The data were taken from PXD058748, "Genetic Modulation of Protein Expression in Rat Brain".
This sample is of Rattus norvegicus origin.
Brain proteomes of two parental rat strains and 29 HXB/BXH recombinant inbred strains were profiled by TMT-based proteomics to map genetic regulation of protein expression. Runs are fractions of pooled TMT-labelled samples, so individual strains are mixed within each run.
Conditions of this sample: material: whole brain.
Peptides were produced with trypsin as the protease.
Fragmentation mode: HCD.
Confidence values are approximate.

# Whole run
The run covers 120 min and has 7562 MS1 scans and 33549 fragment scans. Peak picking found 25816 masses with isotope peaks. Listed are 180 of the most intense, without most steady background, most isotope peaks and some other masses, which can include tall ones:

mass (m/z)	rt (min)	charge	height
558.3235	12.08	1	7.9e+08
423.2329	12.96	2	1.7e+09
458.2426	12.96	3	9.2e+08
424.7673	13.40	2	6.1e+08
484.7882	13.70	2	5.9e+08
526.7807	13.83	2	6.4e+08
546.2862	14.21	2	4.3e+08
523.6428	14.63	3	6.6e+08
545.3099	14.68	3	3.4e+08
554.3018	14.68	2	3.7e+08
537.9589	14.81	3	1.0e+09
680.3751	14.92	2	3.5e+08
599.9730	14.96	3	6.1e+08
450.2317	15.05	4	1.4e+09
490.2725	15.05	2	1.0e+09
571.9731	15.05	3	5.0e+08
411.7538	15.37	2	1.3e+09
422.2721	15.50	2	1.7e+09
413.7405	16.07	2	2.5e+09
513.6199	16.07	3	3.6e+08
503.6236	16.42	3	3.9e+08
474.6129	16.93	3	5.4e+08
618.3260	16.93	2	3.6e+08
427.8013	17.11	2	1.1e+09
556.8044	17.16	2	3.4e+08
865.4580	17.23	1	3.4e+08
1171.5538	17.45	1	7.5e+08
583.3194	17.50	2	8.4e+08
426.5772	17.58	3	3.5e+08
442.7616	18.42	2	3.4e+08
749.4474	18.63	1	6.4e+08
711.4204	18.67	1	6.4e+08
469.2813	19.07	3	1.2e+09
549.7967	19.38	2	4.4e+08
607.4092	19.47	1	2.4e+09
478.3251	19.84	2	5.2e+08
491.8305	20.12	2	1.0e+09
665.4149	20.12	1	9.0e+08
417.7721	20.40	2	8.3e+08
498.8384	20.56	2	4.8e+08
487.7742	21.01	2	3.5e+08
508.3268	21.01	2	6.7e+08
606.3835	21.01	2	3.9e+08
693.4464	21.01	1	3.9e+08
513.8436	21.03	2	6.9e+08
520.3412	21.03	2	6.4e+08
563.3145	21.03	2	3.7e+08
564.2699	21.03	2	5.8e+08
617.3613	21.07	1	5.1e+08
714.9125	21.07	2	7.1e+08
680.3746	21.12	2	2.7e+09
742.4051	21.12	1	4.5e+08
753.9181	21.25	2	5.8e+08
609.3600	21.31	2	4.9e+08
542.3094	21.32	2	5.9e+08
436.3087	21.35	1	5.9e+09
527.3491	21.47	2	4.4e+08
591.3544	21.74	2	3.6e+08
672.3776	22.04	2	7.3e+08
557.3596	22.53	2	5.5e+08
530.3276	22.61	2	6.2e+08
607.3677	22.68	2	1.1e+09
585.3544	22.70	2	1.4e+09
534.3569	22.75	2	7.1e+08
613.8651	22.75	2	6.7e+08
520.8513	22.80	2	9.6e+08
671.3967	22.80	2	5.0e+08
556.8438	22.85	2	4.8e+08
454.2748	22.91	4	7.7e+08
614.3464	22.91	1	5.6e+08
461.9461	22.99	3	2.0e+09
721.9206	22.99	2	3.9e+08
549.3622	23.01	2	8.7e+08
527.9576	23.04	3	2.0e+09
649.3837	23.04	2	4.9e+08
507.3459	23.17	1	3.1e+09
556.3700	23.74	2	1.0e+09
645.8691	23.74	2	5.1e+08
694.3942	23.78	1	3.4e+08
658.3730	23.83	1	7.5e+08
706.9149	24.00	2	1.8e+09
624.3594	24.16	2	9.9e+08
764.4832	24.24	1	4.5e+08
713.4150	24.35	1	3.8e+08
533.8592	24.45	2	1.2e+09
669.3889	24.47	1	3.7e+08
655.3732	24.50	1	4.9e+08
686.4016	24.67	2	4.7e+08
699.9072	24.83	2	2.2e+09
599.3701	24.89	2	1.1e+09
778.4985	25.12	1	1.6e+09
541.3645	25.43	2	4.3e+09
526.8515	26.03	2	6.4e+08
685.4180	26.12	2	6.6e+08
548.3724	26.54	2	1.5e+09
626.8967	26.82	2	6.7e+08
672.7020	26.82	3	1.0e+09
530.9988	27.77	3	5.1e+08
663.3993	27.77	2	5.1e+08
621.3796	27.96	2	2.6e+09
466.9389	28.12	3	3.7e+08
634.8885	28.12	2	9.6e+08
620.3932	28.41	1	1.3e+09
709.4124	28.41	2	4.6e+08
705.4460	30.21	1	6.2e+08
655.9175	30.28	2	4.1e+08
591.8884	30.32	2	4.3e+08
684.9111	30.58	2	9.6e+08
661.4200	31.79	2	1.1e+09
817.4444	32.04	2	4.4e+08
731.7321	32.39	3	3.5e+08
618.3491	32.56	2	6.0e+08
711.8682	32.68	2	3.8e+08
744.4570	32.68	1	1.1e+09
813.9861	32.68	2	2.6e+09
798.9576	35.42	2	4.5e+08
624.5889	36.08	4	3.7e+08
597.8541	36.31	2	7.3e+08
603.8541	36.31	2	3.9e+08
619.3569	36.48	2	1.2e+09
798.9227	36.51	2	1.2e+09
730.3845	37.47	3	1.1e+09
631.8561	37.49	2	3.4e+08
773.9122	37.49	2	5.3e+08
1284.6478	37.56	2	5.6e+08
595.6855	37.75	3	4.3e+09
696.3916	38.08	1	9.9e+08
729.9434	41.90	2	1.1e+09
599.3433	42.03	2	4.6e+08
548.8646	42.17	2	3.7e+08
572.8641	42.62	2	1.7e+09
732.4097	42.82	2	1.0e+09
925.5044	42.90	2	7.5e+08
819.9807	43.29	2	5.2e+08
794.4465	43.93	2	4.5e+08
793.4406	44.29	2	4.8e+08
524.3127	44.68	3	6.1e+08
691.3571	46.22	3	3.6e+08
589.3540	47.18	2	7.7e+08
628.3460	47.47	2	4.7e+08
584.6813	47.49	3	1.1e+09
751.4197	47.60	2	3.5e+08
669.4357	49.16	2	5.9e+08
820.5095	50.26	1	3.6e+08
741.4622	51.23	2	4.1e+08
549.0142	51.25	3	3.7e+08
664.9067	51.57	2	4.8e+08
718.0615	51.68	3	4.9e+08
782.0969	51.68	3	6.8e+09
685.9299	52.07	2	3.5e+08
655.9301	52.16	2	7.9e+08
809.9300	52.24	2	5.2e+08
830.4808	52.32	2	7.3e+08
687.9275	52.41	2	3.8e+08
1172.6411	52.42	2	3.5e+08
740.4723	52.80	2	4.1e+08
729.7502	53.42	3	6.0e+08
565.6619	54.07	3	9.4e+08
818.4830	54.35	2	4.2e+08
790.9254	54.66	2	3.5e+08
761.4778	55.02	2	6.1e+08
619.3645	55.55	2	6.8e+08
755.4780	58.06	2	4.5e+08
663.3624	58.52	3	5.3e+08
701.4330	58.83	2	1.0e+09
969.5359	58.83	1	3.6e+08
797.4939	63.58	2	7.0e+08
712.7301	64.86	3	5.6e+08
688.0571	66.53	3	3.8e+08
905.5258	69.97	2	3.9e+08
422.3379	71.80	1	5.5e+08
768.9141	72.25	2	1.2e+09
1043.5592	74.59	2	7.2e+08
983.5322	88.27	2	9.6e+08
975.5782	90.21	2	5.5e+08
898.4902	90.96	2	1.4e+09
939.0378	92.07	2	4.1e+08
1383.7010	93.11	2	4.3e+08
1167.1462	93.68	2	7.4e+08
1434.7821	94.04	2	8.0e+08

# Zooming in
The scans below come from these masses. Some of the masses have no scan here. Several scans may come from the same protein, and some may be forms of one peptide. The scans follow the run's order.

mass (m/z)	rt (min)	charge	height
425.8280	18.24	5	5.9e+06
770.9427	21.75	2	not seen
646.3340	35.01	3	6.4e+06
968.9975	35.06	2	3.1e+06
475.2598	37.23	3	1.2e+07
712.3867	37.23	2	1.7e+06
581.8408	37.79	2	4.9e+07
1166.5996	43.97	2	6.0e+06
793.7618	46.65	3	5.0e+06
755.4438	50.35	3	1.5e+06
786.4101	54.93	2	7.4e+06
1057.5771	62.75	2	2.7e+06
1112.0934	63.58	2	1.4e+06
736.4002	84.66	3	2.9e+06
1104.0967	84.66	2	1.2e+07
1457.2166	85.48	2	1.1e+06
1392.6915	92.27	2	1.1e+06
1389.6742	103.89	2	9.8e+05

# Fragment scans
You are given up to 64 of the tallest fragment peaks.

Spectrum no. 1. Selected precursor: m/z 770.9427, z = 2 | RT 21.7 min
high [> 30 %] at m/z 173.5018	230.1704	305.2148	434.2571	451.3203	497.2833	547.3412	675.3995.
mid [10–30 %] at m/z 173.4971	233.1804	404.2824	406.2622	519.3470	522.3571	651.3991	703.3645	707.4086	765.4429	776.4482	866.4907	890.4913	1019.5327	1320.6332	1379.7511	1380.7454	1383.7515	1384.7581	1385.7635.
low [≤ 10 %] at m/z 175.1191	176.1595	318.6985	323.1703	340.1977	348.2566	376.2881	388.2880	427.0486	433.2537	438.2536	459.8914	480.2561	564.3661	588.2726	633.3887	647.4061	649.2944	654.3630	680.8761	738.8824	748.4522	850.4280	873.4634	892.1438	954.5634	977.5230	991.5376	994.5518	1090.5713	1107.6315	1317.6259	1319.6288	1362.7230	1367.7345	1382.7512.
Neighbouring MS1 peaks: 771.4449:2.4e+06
Leading candidate: [+304.2071]-EIQTNEAK[+304.2071]
Confidence in the match: 99%
Ions assigned: 451.3203 is y(1), 522.3571 is y(2), 651.3991 is y(3), 765.4429 is y(4), 866.4907 is y(5), 994.5518 is y(6), 1107.6315 is y(7), 434.2571 is b(1), 547.3412 is b(2), 675.3995 is b(3), 776.4482 is b(4), 890.4913 is b(5), 1019.5327 is b(6), 1090.5713 is b(7), 633.3887 is y(3)-H2O, 977.5230 is y(6)-NH3, 873.4634 is b(5)-NH3, 406.2622 is a(1), 519.3470 is a(2), 647.4061 is a(3), 748.4522 is a(4), 991.5376 is a(6), 305.2148 is tag ion

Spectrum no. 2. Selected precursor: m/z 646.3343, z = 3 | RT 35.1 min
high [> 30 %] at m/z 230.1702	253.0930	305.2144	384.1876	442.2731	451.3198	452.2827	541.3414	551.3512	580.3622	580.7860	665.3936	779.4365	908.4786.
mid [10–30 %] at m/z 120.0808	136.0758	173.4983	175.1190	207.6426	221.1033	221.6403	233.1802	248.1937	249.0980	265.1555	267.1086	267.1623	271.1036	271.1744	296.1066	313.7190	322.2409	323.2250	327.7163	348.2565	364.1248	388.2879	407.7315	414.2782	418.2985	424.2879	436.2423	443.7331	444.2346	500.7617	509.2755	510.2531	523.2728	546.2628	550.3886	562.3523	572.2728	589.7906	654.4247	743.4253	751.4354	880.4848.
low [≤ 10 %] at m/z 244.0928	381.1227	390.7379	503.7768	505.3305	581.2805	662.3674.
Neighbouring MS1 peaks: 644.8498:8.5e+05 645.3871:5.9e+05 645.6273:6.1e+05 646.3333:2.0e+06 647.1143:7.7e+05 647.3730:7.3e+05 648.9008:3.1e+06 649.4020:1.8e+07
Leading candidate: [+304.2071]-HVLC[+57.0215]GYC[+57.0215]YEK[+304.2071]
Confidence in the match: 99%
Ions assigned: 451.3198 is y(1), 580.3622 is y(2), 743.4253 is y(3), 442.2731 is b(1), 221.6403 is b(1)²⁺, 541.3414 is b(2), 271.1744 is b(2)²⁺, 654.4247 is b(3), 327.7163 is b(3)²⁺, 407.7315 is b(4)²⁺, 436.2423 is b(5)²⁺, 562.3523 is y(2)-H2O, 414.2782 is a(1), 381.1227 is int C[+57.0215]GY, 136.0758 is immonium Y, 305.2144 is tag ion

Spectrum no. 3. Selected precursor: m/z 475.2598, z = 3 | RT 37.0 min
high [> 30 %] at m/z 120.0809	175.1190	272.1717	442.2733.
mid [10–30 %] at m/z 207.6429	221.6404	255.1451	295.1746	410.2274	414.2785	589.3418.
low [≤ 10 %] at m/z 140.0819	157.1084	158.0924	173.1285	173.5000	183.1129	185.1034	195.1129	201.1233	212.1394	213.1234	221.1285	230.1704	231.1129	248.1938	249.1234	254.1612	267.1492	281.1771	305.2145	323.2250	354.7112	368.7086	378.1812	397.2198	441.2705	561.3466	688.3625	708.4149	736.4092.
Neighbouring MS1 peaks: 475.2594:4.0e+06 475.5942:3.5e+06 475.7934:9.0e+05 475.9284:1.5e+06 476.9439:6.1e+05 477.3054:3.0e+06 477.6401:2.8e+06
Leading candidate: [+304.2071]-HFFTVTDPR
Confidence in the match: 98%
Ions assigned: 175.1190 is y(1), 272.1717 is y(2), 688.3625 is y(6), 442.2733 is b(1), 221.6404 is b(1)²⁺, 589.3418 is b(2), 295.1746 is b(2)²⁺, 736.4092 is b(3), 368.7086 is b(3)²⁺, 157.1084 is y(1)-H2O, 158.0924 is y(1)-NH3, 254.1612 is y(2)-H2O, 255.1451 is y(2)-NH3, 410.2274 is b(4)-H2O²⁺, 414.2785 is a(1), 561.3466 is a(2), 708.4149 is a(3), 173.1285 is int TV-CO, 183.1129 is int TV-H2O, 201.1233 is int TV, 221.1285 is int FT-CO, 231.1129 is int FT-H2O, 249.1234 is int FT, 120.0809 is immonium F, 305.2145 is tag ion

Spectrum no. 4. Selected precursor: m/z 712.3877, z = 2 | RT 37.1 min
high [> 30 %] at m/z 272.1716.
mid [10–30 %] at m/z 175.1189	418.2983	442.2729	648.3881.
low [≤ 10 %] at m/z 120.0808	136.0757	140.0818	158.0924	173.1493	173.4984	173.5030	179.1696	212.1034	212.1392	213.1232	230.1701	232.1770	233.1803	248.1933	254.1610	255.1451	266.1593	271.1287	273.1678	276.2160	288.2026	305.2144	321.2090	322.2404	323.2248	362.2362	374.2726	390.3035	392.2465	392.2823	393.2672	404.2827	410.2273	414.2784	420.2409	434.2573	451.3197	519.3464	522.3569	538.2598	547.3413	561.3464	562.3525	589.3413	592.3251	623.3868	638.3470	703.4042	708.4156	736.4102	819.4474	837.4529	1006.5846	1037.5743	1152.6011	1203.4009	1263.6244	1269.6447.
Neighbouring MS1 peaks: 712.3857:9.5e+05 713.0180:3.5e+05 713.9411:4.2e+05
The same neutral mass as scan 3, at another charge and at about the same time. The peaks in common include scan 3's b(1), b(2), b(3), y(1) and y(2).
Leading candidate: [+304.2071]-HFFTVTDPR
Confidence in the match: 99%
Ions assigned: 175.1189 is y(1), 272.1716 is y(2), 442.2729 is b(1), 589.3413 is b(2), 736.4102 is b(3), 837.4529 is b(4), 1037.5743 is b(6), 1152.6011 is b(7), 158.0924 is y(1)-NH3, 254.1610 is y(2)-H2O, 255.1451 is y(2)-NH3, 819.4474 is b(4)-H2O, 410.2273 is b(4)-H2O²⁺, 414.2784 is a(1), 561.3464 is a(2), 708.4156 is a(3), 120.0808 is immonium F, 305.2144 is tag ion

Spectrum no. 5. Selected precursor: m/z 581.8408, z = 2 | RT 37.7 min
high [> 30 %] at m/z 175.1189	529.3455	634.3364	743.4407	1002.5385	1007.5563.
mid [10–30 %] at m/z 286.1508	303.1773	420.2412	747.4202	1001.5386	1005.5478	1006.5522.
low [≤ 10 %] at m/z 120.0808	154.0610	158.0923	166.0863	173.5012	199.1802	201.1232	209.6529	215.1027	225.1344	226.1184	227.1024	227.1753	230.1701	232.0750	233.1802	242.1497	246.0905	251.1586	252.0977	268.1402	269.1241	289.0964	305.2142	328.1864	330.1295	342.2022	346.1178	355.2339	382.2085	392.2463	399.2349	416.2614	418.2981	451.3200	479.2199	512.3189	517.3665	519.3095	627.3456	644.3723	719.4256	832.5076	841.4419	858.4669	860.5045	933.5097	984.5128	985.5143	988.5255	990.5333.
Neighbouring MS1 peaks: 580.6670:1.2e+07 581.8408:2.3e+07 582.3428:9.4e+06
Leading candidate: [+304.2071]-DVDLLQR
Confidence in the match: 99%
Ions assigned: 175.1189 is y(1), 303.1773 is y(2), 416.2614 is y(3), 529.3455 is y(4), 644.3723 is y(5), 743.4407 is y(6), 420.2412 is b(1), 519.3095 is b(2), 634.3364 is b(3), 747.4202 is b(4), 860.5045 is b(5), 158.0923 is y(1)-NH3, 286.1508 is y(2)-NH3, 399.2349 is y(3)-NH3, 512.3189 is y(4)-NH3, 627.3456 is y(5)-NH3, 392.2463 is a(1), 719.4256 is a(4), 832.5076 is a(5), 199.1802 is int LL-CO, 215.1027 is int VD, 227.1753 is int LL, 242.1497 is int LQ, 328.1864 is int VDL, 342.2022 is int DLL, 355.2339 is int LLQ, 305.2142 is tag ion

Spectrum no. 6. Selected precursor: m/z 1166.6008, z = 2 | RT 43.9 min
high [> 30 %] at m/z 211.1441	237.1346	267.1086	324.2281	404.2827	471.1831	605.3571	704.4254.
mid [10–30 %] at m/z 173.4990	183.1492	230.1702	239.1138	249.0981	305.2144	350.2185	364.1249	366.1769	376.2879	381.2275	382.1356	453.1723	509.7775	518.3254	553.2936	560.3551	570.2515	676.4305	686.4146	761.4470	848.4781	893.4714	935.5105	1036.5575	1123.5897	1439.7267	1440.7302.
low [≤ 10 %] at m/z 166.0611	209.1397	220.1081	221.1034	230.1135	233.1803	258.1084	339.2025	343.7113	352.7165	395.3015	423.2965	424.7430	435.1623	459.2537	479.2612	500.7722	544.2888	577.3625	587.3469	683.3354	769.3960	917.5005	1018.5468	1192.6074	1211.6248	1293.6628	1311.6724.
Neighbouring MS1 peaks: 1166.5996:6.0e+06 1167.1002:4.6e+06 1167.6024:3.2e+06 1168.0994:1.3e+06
Leading candidate: [+304.2071]-VNSVGSSTSSTQPLLVHEDA
Confidence in the match: 99%
Ions assigned: 471.1831 is y(4), 570.2515 is y(5), 683.3354 is y(6), 893.4714 is y(8), 404.2827 is b(1), 518.3254 is b(2), 605.3571 is b(3), 704.4254 is b(4), 761.4470 is b(5), 848.4781 is b(6), 935.5105 is b(7), 1036.5575 is b(8), 1123.5897 is b(9), 1311.6724 is b(11), 1439.7267 is b(12), 453.1723 is y(4)-H2O, 587.3469 is b(3)-H2O, 686.4146 is b(4)-H2O, 917.5005 is b(7)-H2O, 1018.5468 is b(8)-H2O, 1192.6074 is b(10)-H2O, 1293.6628 is b(11)-H2O, 376.2879 is a(1), 577.3625 is a(3), 676.4305 is a(4), 183.1492 is int PL-CO, 209.1397 is int VH-CO, 211.1441 is int PL, 230.1135 is int TQ, 237.1346 is int VH, 239.1138 is int HE-CO, 249.0981 is int HE-H2O, 267.1086 is int HE, 324.2281 is int PLL, 339.2025 is int QPL, 350.2185 is int LVH, 364.1249 is int HED-H2O, 366.1769 is int VHE, 382.1356 is int HED, 423.2965 is int PLLV, 479.2612 is int LVHE, 560.3551 is int PLLVH, 305.2144 is tag ion, 1440.7302 is b(12) 13C

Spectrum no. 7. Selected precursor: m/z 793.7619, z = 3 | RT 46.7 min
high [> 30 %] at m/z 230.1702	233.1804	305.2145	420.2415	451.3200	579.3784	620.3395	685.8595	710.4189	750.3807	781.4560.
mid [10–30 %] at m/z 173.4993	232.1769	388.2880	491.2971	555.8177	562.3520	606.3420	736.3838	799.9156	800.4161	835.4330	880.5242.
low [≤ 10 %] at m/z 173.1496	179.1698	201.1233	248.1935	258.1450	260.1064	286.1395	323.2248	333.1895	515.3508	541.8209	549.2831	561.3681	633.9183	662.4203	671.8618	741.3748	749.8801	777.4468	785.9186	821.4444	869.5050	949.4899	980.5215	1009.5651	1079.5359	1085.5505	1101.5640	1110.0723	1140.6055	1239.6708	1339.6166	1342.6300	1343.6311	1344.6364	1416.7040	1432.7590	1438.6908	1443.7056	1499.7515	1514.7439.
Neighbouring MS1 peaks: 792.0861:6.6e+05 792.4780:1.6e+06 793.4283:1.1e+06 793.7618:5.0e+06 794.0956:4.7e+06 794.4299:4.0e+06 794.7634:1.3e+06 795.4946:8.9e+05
Leading candidate: [+304.2071]-DK[+304.2071]EEEMEVAMQK[+304.2071]
Confidence in the match: 99%
Ions assigned: 451.3200 is y(1), 579.3784 is y(2), 710.4189 is y(3), 781.4560 is y(4), 880.5242 is y(5), 1009.5651 is y(6), 1140.6055 is y(7), 980.5215 is y(11)²⁺, 420.2415 is b(1), 491.2971 is b(3)²⁺, 555.8177 is b(4)²⁺, 1239.6708 is b(5), 620.3395 is b(5)²⁺, 685.8595 is b(6)²⁺, 1499.7515 is b(7), 750.3807 is b(7)²⁺, 799.9156 is b(8)²⁺, 835.4330 is b(9)²⁺, 561.3681 is y(2)-H2O, 562.3520 is y(2)-NH3, 741.3748 is b(7)-H2O²⁺, 260.1064 is int MQ, 305.2145 is tag ion, 800.4161 is b(8)²⁺ 13C

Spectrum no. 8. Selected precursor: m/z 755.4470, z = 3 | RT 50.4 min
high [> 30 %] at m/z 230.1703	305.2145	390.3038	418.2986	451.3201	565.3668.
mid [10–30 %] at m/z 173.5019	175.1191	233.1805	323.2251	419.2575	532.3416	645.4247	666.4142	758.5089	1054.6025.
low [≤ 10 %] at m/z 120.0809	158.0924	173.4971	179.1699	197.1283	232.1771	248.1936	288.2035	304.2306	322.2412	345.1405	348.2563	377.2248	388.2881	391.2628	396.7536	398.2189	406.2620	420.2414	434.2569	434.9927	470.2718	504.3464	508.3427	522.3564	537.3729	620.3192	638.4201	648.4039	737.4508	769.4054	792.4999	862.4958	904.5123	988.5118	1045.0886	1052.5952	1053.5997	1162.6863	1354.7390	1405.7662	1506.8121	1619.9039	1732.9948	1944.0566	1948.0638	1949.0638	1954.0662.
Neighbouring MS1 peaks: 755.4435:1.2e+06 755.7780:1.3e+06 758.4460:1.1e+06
Leading candidate: [+304.2071]-NILLTNEQLENARK[+304.2071]
Confidence in the match: 98%
Ions assigned: 451.3201 is y(1), 792.4999 is y(4), 396.7536 is y(4)²⁺, 1162.6863 is y(7), 1405.7662 is y(9), 1506.8121 is y(10), 1619.9039 is y(11), 1732.9948 is y(12), 419.2575 is b(1), 532.3416 is b(2), 645.4247 is b(3), 758.5089 is b(4), 904.5123 is y(5)-NH3, 391.2628 is a(1), 504.3464 is a(2), 345.1405 is int TNE, 305.2145 is tag ion

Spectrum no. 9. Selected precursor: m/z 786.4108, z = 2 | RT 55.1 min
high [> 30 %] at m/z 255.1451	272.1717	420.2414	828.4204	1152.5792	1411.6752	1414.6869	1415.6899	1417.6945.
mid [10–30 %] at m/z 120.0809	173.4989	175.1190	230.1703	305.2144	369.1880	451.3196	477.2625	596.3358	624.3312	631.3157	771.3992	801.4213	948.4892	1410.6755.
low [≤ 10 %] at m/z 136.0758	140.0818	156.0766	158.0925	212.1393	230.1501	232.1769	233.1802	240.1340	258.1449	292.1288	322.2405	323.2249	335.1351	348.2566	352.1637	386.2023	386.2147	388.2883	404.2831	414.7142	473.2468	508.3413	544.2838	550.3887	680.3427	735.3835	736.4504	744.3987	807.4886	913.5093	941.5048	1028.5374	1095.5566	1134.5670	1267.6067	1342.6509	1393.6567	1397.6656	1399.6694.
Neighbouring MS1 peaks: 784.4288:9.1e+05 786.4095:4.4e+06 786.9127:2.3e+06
Leading candidate: [+304.2071]-DGFFGLSASNPR
Confidence in the match: 99%
Ions assigned: 175.1190 is y(1), 272.1717 is y(2), 386.2147 is y(3), 473.2468 is y(4), 544.2838 is y(5), 631.3157 is y(6), 744.3987 is y(7), 801.4213 is y(8), 948.4892 is y(9), 1095.5566 is y(10), 1152.5792 is y(11), 420.2414 is b(1), 477.2625 is b(2), 624.3312 is b(3), 771.3992 is b(4), 828.4204 is b(5), 941.5048 is b(6), 1028.5374 is b(7), 158.0925 is y(1)-NH3, 255.1451 is y(2)-NH3, 369.1880 is y(3)-NH3, 1134.5670 is y(11)-H2O, 596.3358 is a(3), 913.5093 is a(6), 240.1340 is int GLS-H2O, 258.1449 is int GLS, 352.1637 is int GFF, 120.0809 is immonium F, 305.2144 is tag ion

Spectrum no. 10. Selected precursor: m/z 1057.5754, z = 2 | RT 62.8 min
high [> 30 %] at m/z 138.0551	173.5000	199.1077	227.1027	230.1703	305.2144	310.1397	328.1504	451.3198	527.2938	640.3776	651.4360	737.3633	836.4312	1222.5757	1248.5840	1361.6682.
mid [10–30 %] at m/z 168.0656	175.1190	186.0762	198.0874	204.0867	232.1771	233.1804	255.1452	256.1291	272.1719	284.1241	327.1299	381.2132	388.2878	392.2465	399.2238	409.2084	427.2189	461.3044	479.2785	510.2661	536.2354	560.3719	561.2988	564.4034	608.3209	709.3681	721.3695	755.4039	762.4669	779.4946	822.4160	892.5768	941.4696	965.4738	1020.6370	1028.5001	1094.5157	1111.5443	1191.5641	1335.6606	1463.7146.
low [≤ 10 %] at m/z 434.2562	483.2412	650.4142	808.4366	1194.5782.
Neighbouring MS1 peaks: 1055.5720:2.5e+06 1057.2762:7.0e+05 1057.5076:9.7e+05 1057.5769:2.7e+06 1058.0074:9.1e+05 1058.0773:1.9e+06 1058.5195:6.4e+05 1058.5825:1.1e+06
Leading candidate: [+304.2071]-SSEEVEEQLQSLK[+304.2071]
Confidence in the match: 99%
Ions assigned: 451.3198 is y(1), 564.4034 is y(2), 651.4360 is y(3), 779.4946 is y(4), 892.5768 is y(5), 1020.6370 is y(6), 392.2465 is b(1), 479.2785 is b(2), 608.3209 is b(3), 737.3633 is b(4), 836.4312 is b(5), 965.4738 is b(6), 1094.5157 is b(7), 1222.5757 is b(8), 1335.6606 is b(9), 1463.7146 is b(10), 762.4669 is y(4)-NH3, 709.3681 is a(4), 808.4366 is a(5), 1194.5782 is a(8), 305.2144 is tag ion

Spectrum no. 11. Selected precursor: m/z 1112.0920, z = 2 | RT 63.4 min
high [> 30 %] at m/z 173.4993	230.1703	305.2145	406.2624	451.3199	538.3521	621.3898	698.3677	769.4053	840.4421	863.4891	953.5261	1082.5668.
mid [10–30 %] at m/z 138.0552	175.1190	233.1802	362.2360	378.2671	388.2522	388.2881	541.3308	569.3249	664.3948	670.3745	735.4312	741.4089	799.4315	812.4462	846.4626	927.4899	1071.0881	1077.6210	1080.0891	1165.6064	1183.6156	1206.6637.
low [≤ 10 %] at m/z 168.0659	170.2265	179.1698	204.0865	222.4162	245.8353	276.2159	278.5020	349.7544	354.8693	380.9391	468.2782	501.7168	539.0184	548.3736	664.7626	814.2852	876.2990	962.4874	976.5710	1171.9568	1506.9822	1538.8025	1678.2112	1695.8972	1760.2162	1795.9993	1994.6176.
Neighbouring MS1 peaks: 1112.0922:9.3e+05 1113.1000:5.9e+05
Leading candidate: [+304.2071]-TYEAALETIQNM[+15.9949]SK[+304.2071]
Confidence in the match: 99%
Ions assigned: 451.3199 is y(1), 538.3521 is y(2), 799.4315 is y(4), 927.4899 is y(5), 406.2624 is b(1), 569.3249 is b(2), 698.3677 is b(3), 769.4053 is b(4), 840.4421 is b(5), 953.5261 is b(6), 1082.5668 is b(7), 1183.6156 is b(8), 1538.8025 is b(11), 621.3898 is y(3)-CH4SO, 735.4312 is y(4)-CH4SO, 863.4891 is y(5)-CH4SO, 976.5710 is y(6)-CH4SO, 1077.6210 is y(7)-CH4SO, 1206.6637 is y(8)-CH4SO, 1165.6064 is b(8)-H2O, 378.2671 is a(1), 541.3308 is a(2), 670.3745 is a(3), 741.4089 is a(4), 812.4462 is a(5), 1080.0891 is parent-CH4SO²⁺, 305.2145 is tag ion

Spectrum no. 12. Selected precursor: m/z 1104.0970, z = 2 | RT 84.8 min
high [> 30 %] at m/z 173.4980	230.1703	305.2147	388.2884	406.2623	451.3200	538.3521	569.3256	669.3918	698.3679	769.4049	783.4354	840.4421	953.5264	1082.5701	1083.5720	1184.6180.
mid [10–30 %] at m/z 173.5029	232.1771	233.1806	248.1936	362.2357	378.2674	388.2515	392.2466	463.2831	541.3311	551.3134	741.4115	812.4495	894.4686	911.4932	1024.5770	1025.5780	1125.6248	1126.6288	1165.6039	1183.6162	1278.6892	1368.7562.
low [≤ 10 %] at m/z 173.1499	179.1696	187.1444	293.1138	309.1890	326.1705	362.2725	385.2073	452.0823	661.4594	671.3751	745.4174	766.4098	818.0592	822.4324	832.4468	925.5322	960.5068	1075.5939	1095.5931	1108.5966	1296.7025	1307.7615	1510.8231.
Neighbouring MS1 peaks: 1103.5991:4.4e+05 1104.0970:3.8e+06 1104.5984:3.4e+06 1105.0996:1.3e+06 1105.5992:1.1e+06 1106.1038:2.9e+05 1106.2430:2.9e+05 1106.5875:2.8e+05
Relative to scan 11, this peptide measures about 15.99 Da lighter. Recurring here: scan 11's b(3), b(4), b(5), b(6), b(7), b(8), y(1) and y(2). Shifted by that mass: that scan's y(4) to 783.4354, y(5) to 911.4932.
Leading candidate: [+304.2071]-TYEAALETIQNMSK[+304.2071]
Confidence in the match: 99%
Ions assigned: 451.3200 is y(1), 538.3521 is y(2), 669.3918 is y(3), 783.4354 is y(4), 911.4932 is y(5), 1024.5770 is y(6), 1125.6248 is y(7), 406.2623 is b(1), 569.3256 is b(2), 698.3679 is b(3), 769.4049 is b(4), 840.4421 is b(5), 953.5264 is b(6), 1082.5701 is b(7), 1183.6162 is b(8), 1296.7025 is b(9), 766.4098 is y(4)-NH3, 894.4686 is y(5)-NH3, 1108.5966 is y(7)-NH3, 551.3134 is b(2)-H2O, 822.4324 is b(5)-H2O, 1165.6039 is b(8)-H2O, 1278.6892 is b(9)-H2O, 378.2674 is a(1), 541.3311 is a(2), 741.4115 is a(4), 812.4495 is a(5), 925.5322 is a(6), 1095.5931 is parent-NH3²⁺, 293.1138 is int YE, 385.2073 is int EAAL, 305.2147 is tag ion, 1025.5780 is y(6) 13C, 1126.6288 is y(7) 13C

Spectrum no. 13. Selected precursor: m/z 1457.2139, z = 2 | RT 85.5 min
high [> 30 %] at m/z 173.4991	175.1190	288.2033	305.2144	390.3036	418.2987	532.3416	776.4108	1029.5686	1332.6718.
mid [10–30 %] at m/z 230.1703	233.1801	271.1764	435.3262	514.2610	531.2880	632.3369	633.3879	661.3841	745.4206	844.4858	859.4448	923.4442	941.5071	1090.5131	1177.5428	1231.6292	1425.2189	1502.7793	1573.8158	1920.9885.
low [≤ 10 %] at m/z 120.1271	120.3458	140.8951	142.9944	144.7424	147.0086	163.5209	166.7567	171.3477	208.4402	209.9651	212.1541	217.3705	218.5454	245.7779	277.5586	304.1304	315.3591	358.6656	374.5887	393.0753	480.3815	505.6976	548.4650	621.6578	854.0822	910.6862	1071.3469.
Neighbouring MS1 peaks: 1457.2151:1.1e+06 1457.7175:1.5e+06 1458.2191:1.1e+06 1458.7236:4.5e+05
Leading candidate: [+304.2071]-LNEDM[+15.9949]AC[+57.0215]SVAGITSDANVLTNELR
Confidence in the match: 99%
Ions assigned: 175.1190 is y(1), 288.2033 is y(2), 531.2880 is y(4), 632.3369 is y(5), 745.4206 is y(6), 844.4858 is y(7), 1029.5686 is y(9), 1231.6292 is y(11), 1332.6718 is y(12), 1502.7793 is y(14), 1573.8158 is y(15), 418.2987 is b(1), 532.3416 is b(2), 661.3841 is b(3), 776.4108 is b(4), 923.4442 is b(5), 271.1764 is y(2)-NH3, 514.2610 is y(4)-NH3, 941.5071 is y(8)-NH3, 859.4448 is b(5)-CH4SO, 1090.5131 is b(7)-CH4SO, 1177.5428 is b(8)-CH4SO, 390.3036 is a(1), 633.3879 is a(3), 1425.2189 is parent-CH4SO²⁺, 305.2144 is tag ion

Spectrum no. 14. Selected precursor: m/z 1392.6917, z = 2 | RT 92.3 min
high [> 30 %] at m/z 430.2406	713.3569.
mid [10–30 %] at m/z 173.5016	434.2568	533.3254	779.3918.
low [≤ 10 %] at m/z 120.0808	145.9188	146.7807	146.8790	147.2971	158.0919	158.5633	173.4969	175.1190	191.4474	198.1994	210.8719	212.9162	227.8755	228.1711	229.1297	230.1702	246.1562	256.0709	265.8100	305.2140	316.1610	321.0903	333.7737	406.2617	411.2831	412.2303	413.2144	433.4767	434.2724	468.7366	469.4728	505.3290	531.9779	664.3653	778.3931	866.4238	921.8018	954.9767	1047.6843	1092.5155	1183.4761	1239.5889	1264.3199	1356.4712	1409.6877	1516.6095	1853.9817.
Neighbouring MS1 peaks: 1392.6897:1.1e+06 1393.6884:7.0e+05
Leading candidate: [+304.2071]-EVMDSPEFVAIVAYTDPADPSAR
Confidence in the match: 99%
Ions assigned: 175.1190 is y(1), 246.1562 is y(2), 430.2406 is y(4), 713.3569 is y(7), 434.2568 is b(1), 533.3254 is b(2), 664.3653 is b(3), 779.3918 is b(4), 866.4238 is b(5), 1092.5155 is b(7), 1239.5889 is b(8), 1409.6877 is b(10), 158.0919 is y(1)-NH3, 229.1297 is y(2)-NH3, 316.1610 is y(3)-NH3, 412.2303 is y(4)-H2O, 413.2144 is y(4)-NH3, 406.2617 is a(1), 505.3290 is a(2), 120.0808 is immonium F, 305.2140 is tag ion

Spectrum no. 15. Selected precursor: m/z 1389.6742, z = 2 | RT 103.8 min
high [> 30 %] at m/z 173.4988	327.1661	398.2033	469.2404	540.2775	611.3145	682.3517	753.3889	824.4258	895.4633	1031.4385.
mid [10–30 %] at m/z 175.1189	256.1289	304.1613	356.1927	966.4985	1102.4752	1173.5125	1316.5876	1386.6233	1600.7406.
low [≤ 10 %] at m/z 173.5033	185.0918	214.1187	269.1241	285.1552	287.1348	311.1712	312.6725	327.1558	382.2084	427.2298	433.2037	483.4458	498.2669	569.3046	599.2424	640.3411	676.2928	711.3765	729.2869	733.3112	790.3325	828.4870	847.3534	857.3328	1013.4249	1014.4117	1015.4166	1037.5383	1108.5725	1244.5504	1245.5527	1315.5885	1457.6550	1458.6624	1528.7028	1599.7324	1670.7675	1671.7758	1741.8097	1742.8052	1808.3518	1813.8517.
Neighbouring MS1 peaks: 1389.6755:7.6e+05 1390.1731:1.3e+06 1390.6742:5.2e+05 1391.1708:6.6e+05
Leading candidate: [+42.0106]-AAAAAAAAAAAAAAAAAAAAAAAAPSGGGGGEEER
Confidence in the match: 99%
Ions assigned: 175.1189 is y(1), 304.1613 is y(2), 433.2037 is y(3), 676.2928 is y(6), 733.3112 is y(7), 790.3325 is y(8), 847.3534 is y(9), 1031.4385 is y(11), 1102.4752 is y(12), 1173.5125 is y(13), 1244.5504 is y(14), 1315.5885 is y(15), 1386.6233 is y(16), 1457.6550 is y(17), 1528.7028 is y(18), 1599.7324 is y(19), 1670.7675 is y(20), 1741.8097 is y(21), 185.0918 is b(2), 256.1289 is b(3), 327.1661 is b(4), 398.2033 is b(5), 469.2404 is b(6), 540.2775 is b(7), 611.3145 is b(8), 682.3517 is b(9), 753.3889 is b(10), 824.4258 is b(11), 895.4633 is b(12), 966.4985 is b(13), 1037.5383 is b(14), 1108.5725 is b(15), 287.1348 is y(2)-NH3, 1013.4249 is y(11)-H2O, 1014.4117 is y(11)-NH3, 214.1187 is int AAA, 285.1552 is int AAAA, 311.1712 is int AAAP, 1245.5527 is y(14) 13C, 1742.8052 is y(21) 13C

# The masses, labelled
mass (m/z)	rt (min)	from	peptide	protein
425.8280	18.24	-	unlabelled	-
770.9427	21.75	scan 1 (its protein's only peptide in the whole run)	[+304.2071]-EIQTNEAK[+304.2071]	Atg16l1 (rests on one peptide)
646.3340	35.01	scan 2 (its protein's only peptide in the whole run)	[+304.2071]-HVLC[+57.0215]GYC[+57.0215]YEK[+304.2071]	Mrpl32 (rests on one peptide)
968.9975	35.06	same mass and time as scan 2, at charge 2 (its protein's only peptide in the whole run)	[+304.2071]-HVLC[+57.0215]GYC[+57.0215]YEK[+304.2071]	Mrpl32 (rests on one peptide)
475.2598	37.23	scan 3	[+304.2071]-HFFTVTDPR	Sfxn1
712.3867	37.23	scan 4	[+304.2071]-HFFTVTDPR	Sfxn1
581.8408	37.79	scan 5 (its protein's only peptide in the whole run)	[+304.2071]-DVDLLQR	Sos1 (rests on one peptide)
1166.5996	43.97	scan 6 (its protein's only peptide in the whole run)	[+304.2071]-VNSVGSSTSSTQPLLVHEDA	Kit (rests on one peptide)
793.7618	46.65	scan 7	[+304.2071]-DK[+304.2071]EEEMEVAMQK[+304.2071]	Cdc42bpb
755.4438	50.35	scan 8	[+304.2071]-NILLTNEQLENARK[+304.2071]	Sfxn1
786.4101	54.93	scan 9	[+304.2071]-DGFFGLSASNPR	Lamb2
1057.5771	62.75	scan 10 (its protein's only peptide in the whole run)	[+304.2071]-SSEEVEEQLQSLK[+304.2071]	Ccdc141 (rests on one peptide)
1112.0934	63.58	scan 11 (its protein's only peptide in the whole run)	[+304.2071]-TYEAALETIQNM[+15.9949]SK[+304.2071]	Psmd11 (rests on one peptide)
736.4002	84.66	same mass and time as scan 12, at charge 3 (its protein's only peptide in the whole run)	[+304.2071]-TYEAALETIQNMSK[+304.2071]	Psmd11 (rests on one peptide)
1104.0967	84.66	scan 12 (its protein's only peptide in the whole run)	[+304.2071]-TYEAALETIQNMSK[+304.2071]	Psmd11 (rests on one peptide)
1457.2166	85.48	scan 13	[+304.2071]-LNEDM[+15.9949]AC[+57.0215]SVAGITSDANVLTNELR	Psma4
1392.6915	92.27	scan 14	[+304.2071]-EVMDSPEFVAIVAYTDPADPSAR	Pnma8b
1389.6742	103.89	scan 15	[+42.0106]-AAAAAAAAAAAAAAAAAAAAAAAAPSGGGGGEEER	Mecp2

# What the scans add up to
- Scans 3, 4 and 8: 2 peptides of Sidoreflexin (Sfxn1, A0A8I6AC07). These scans cover residues 58-80 of its 353 residues.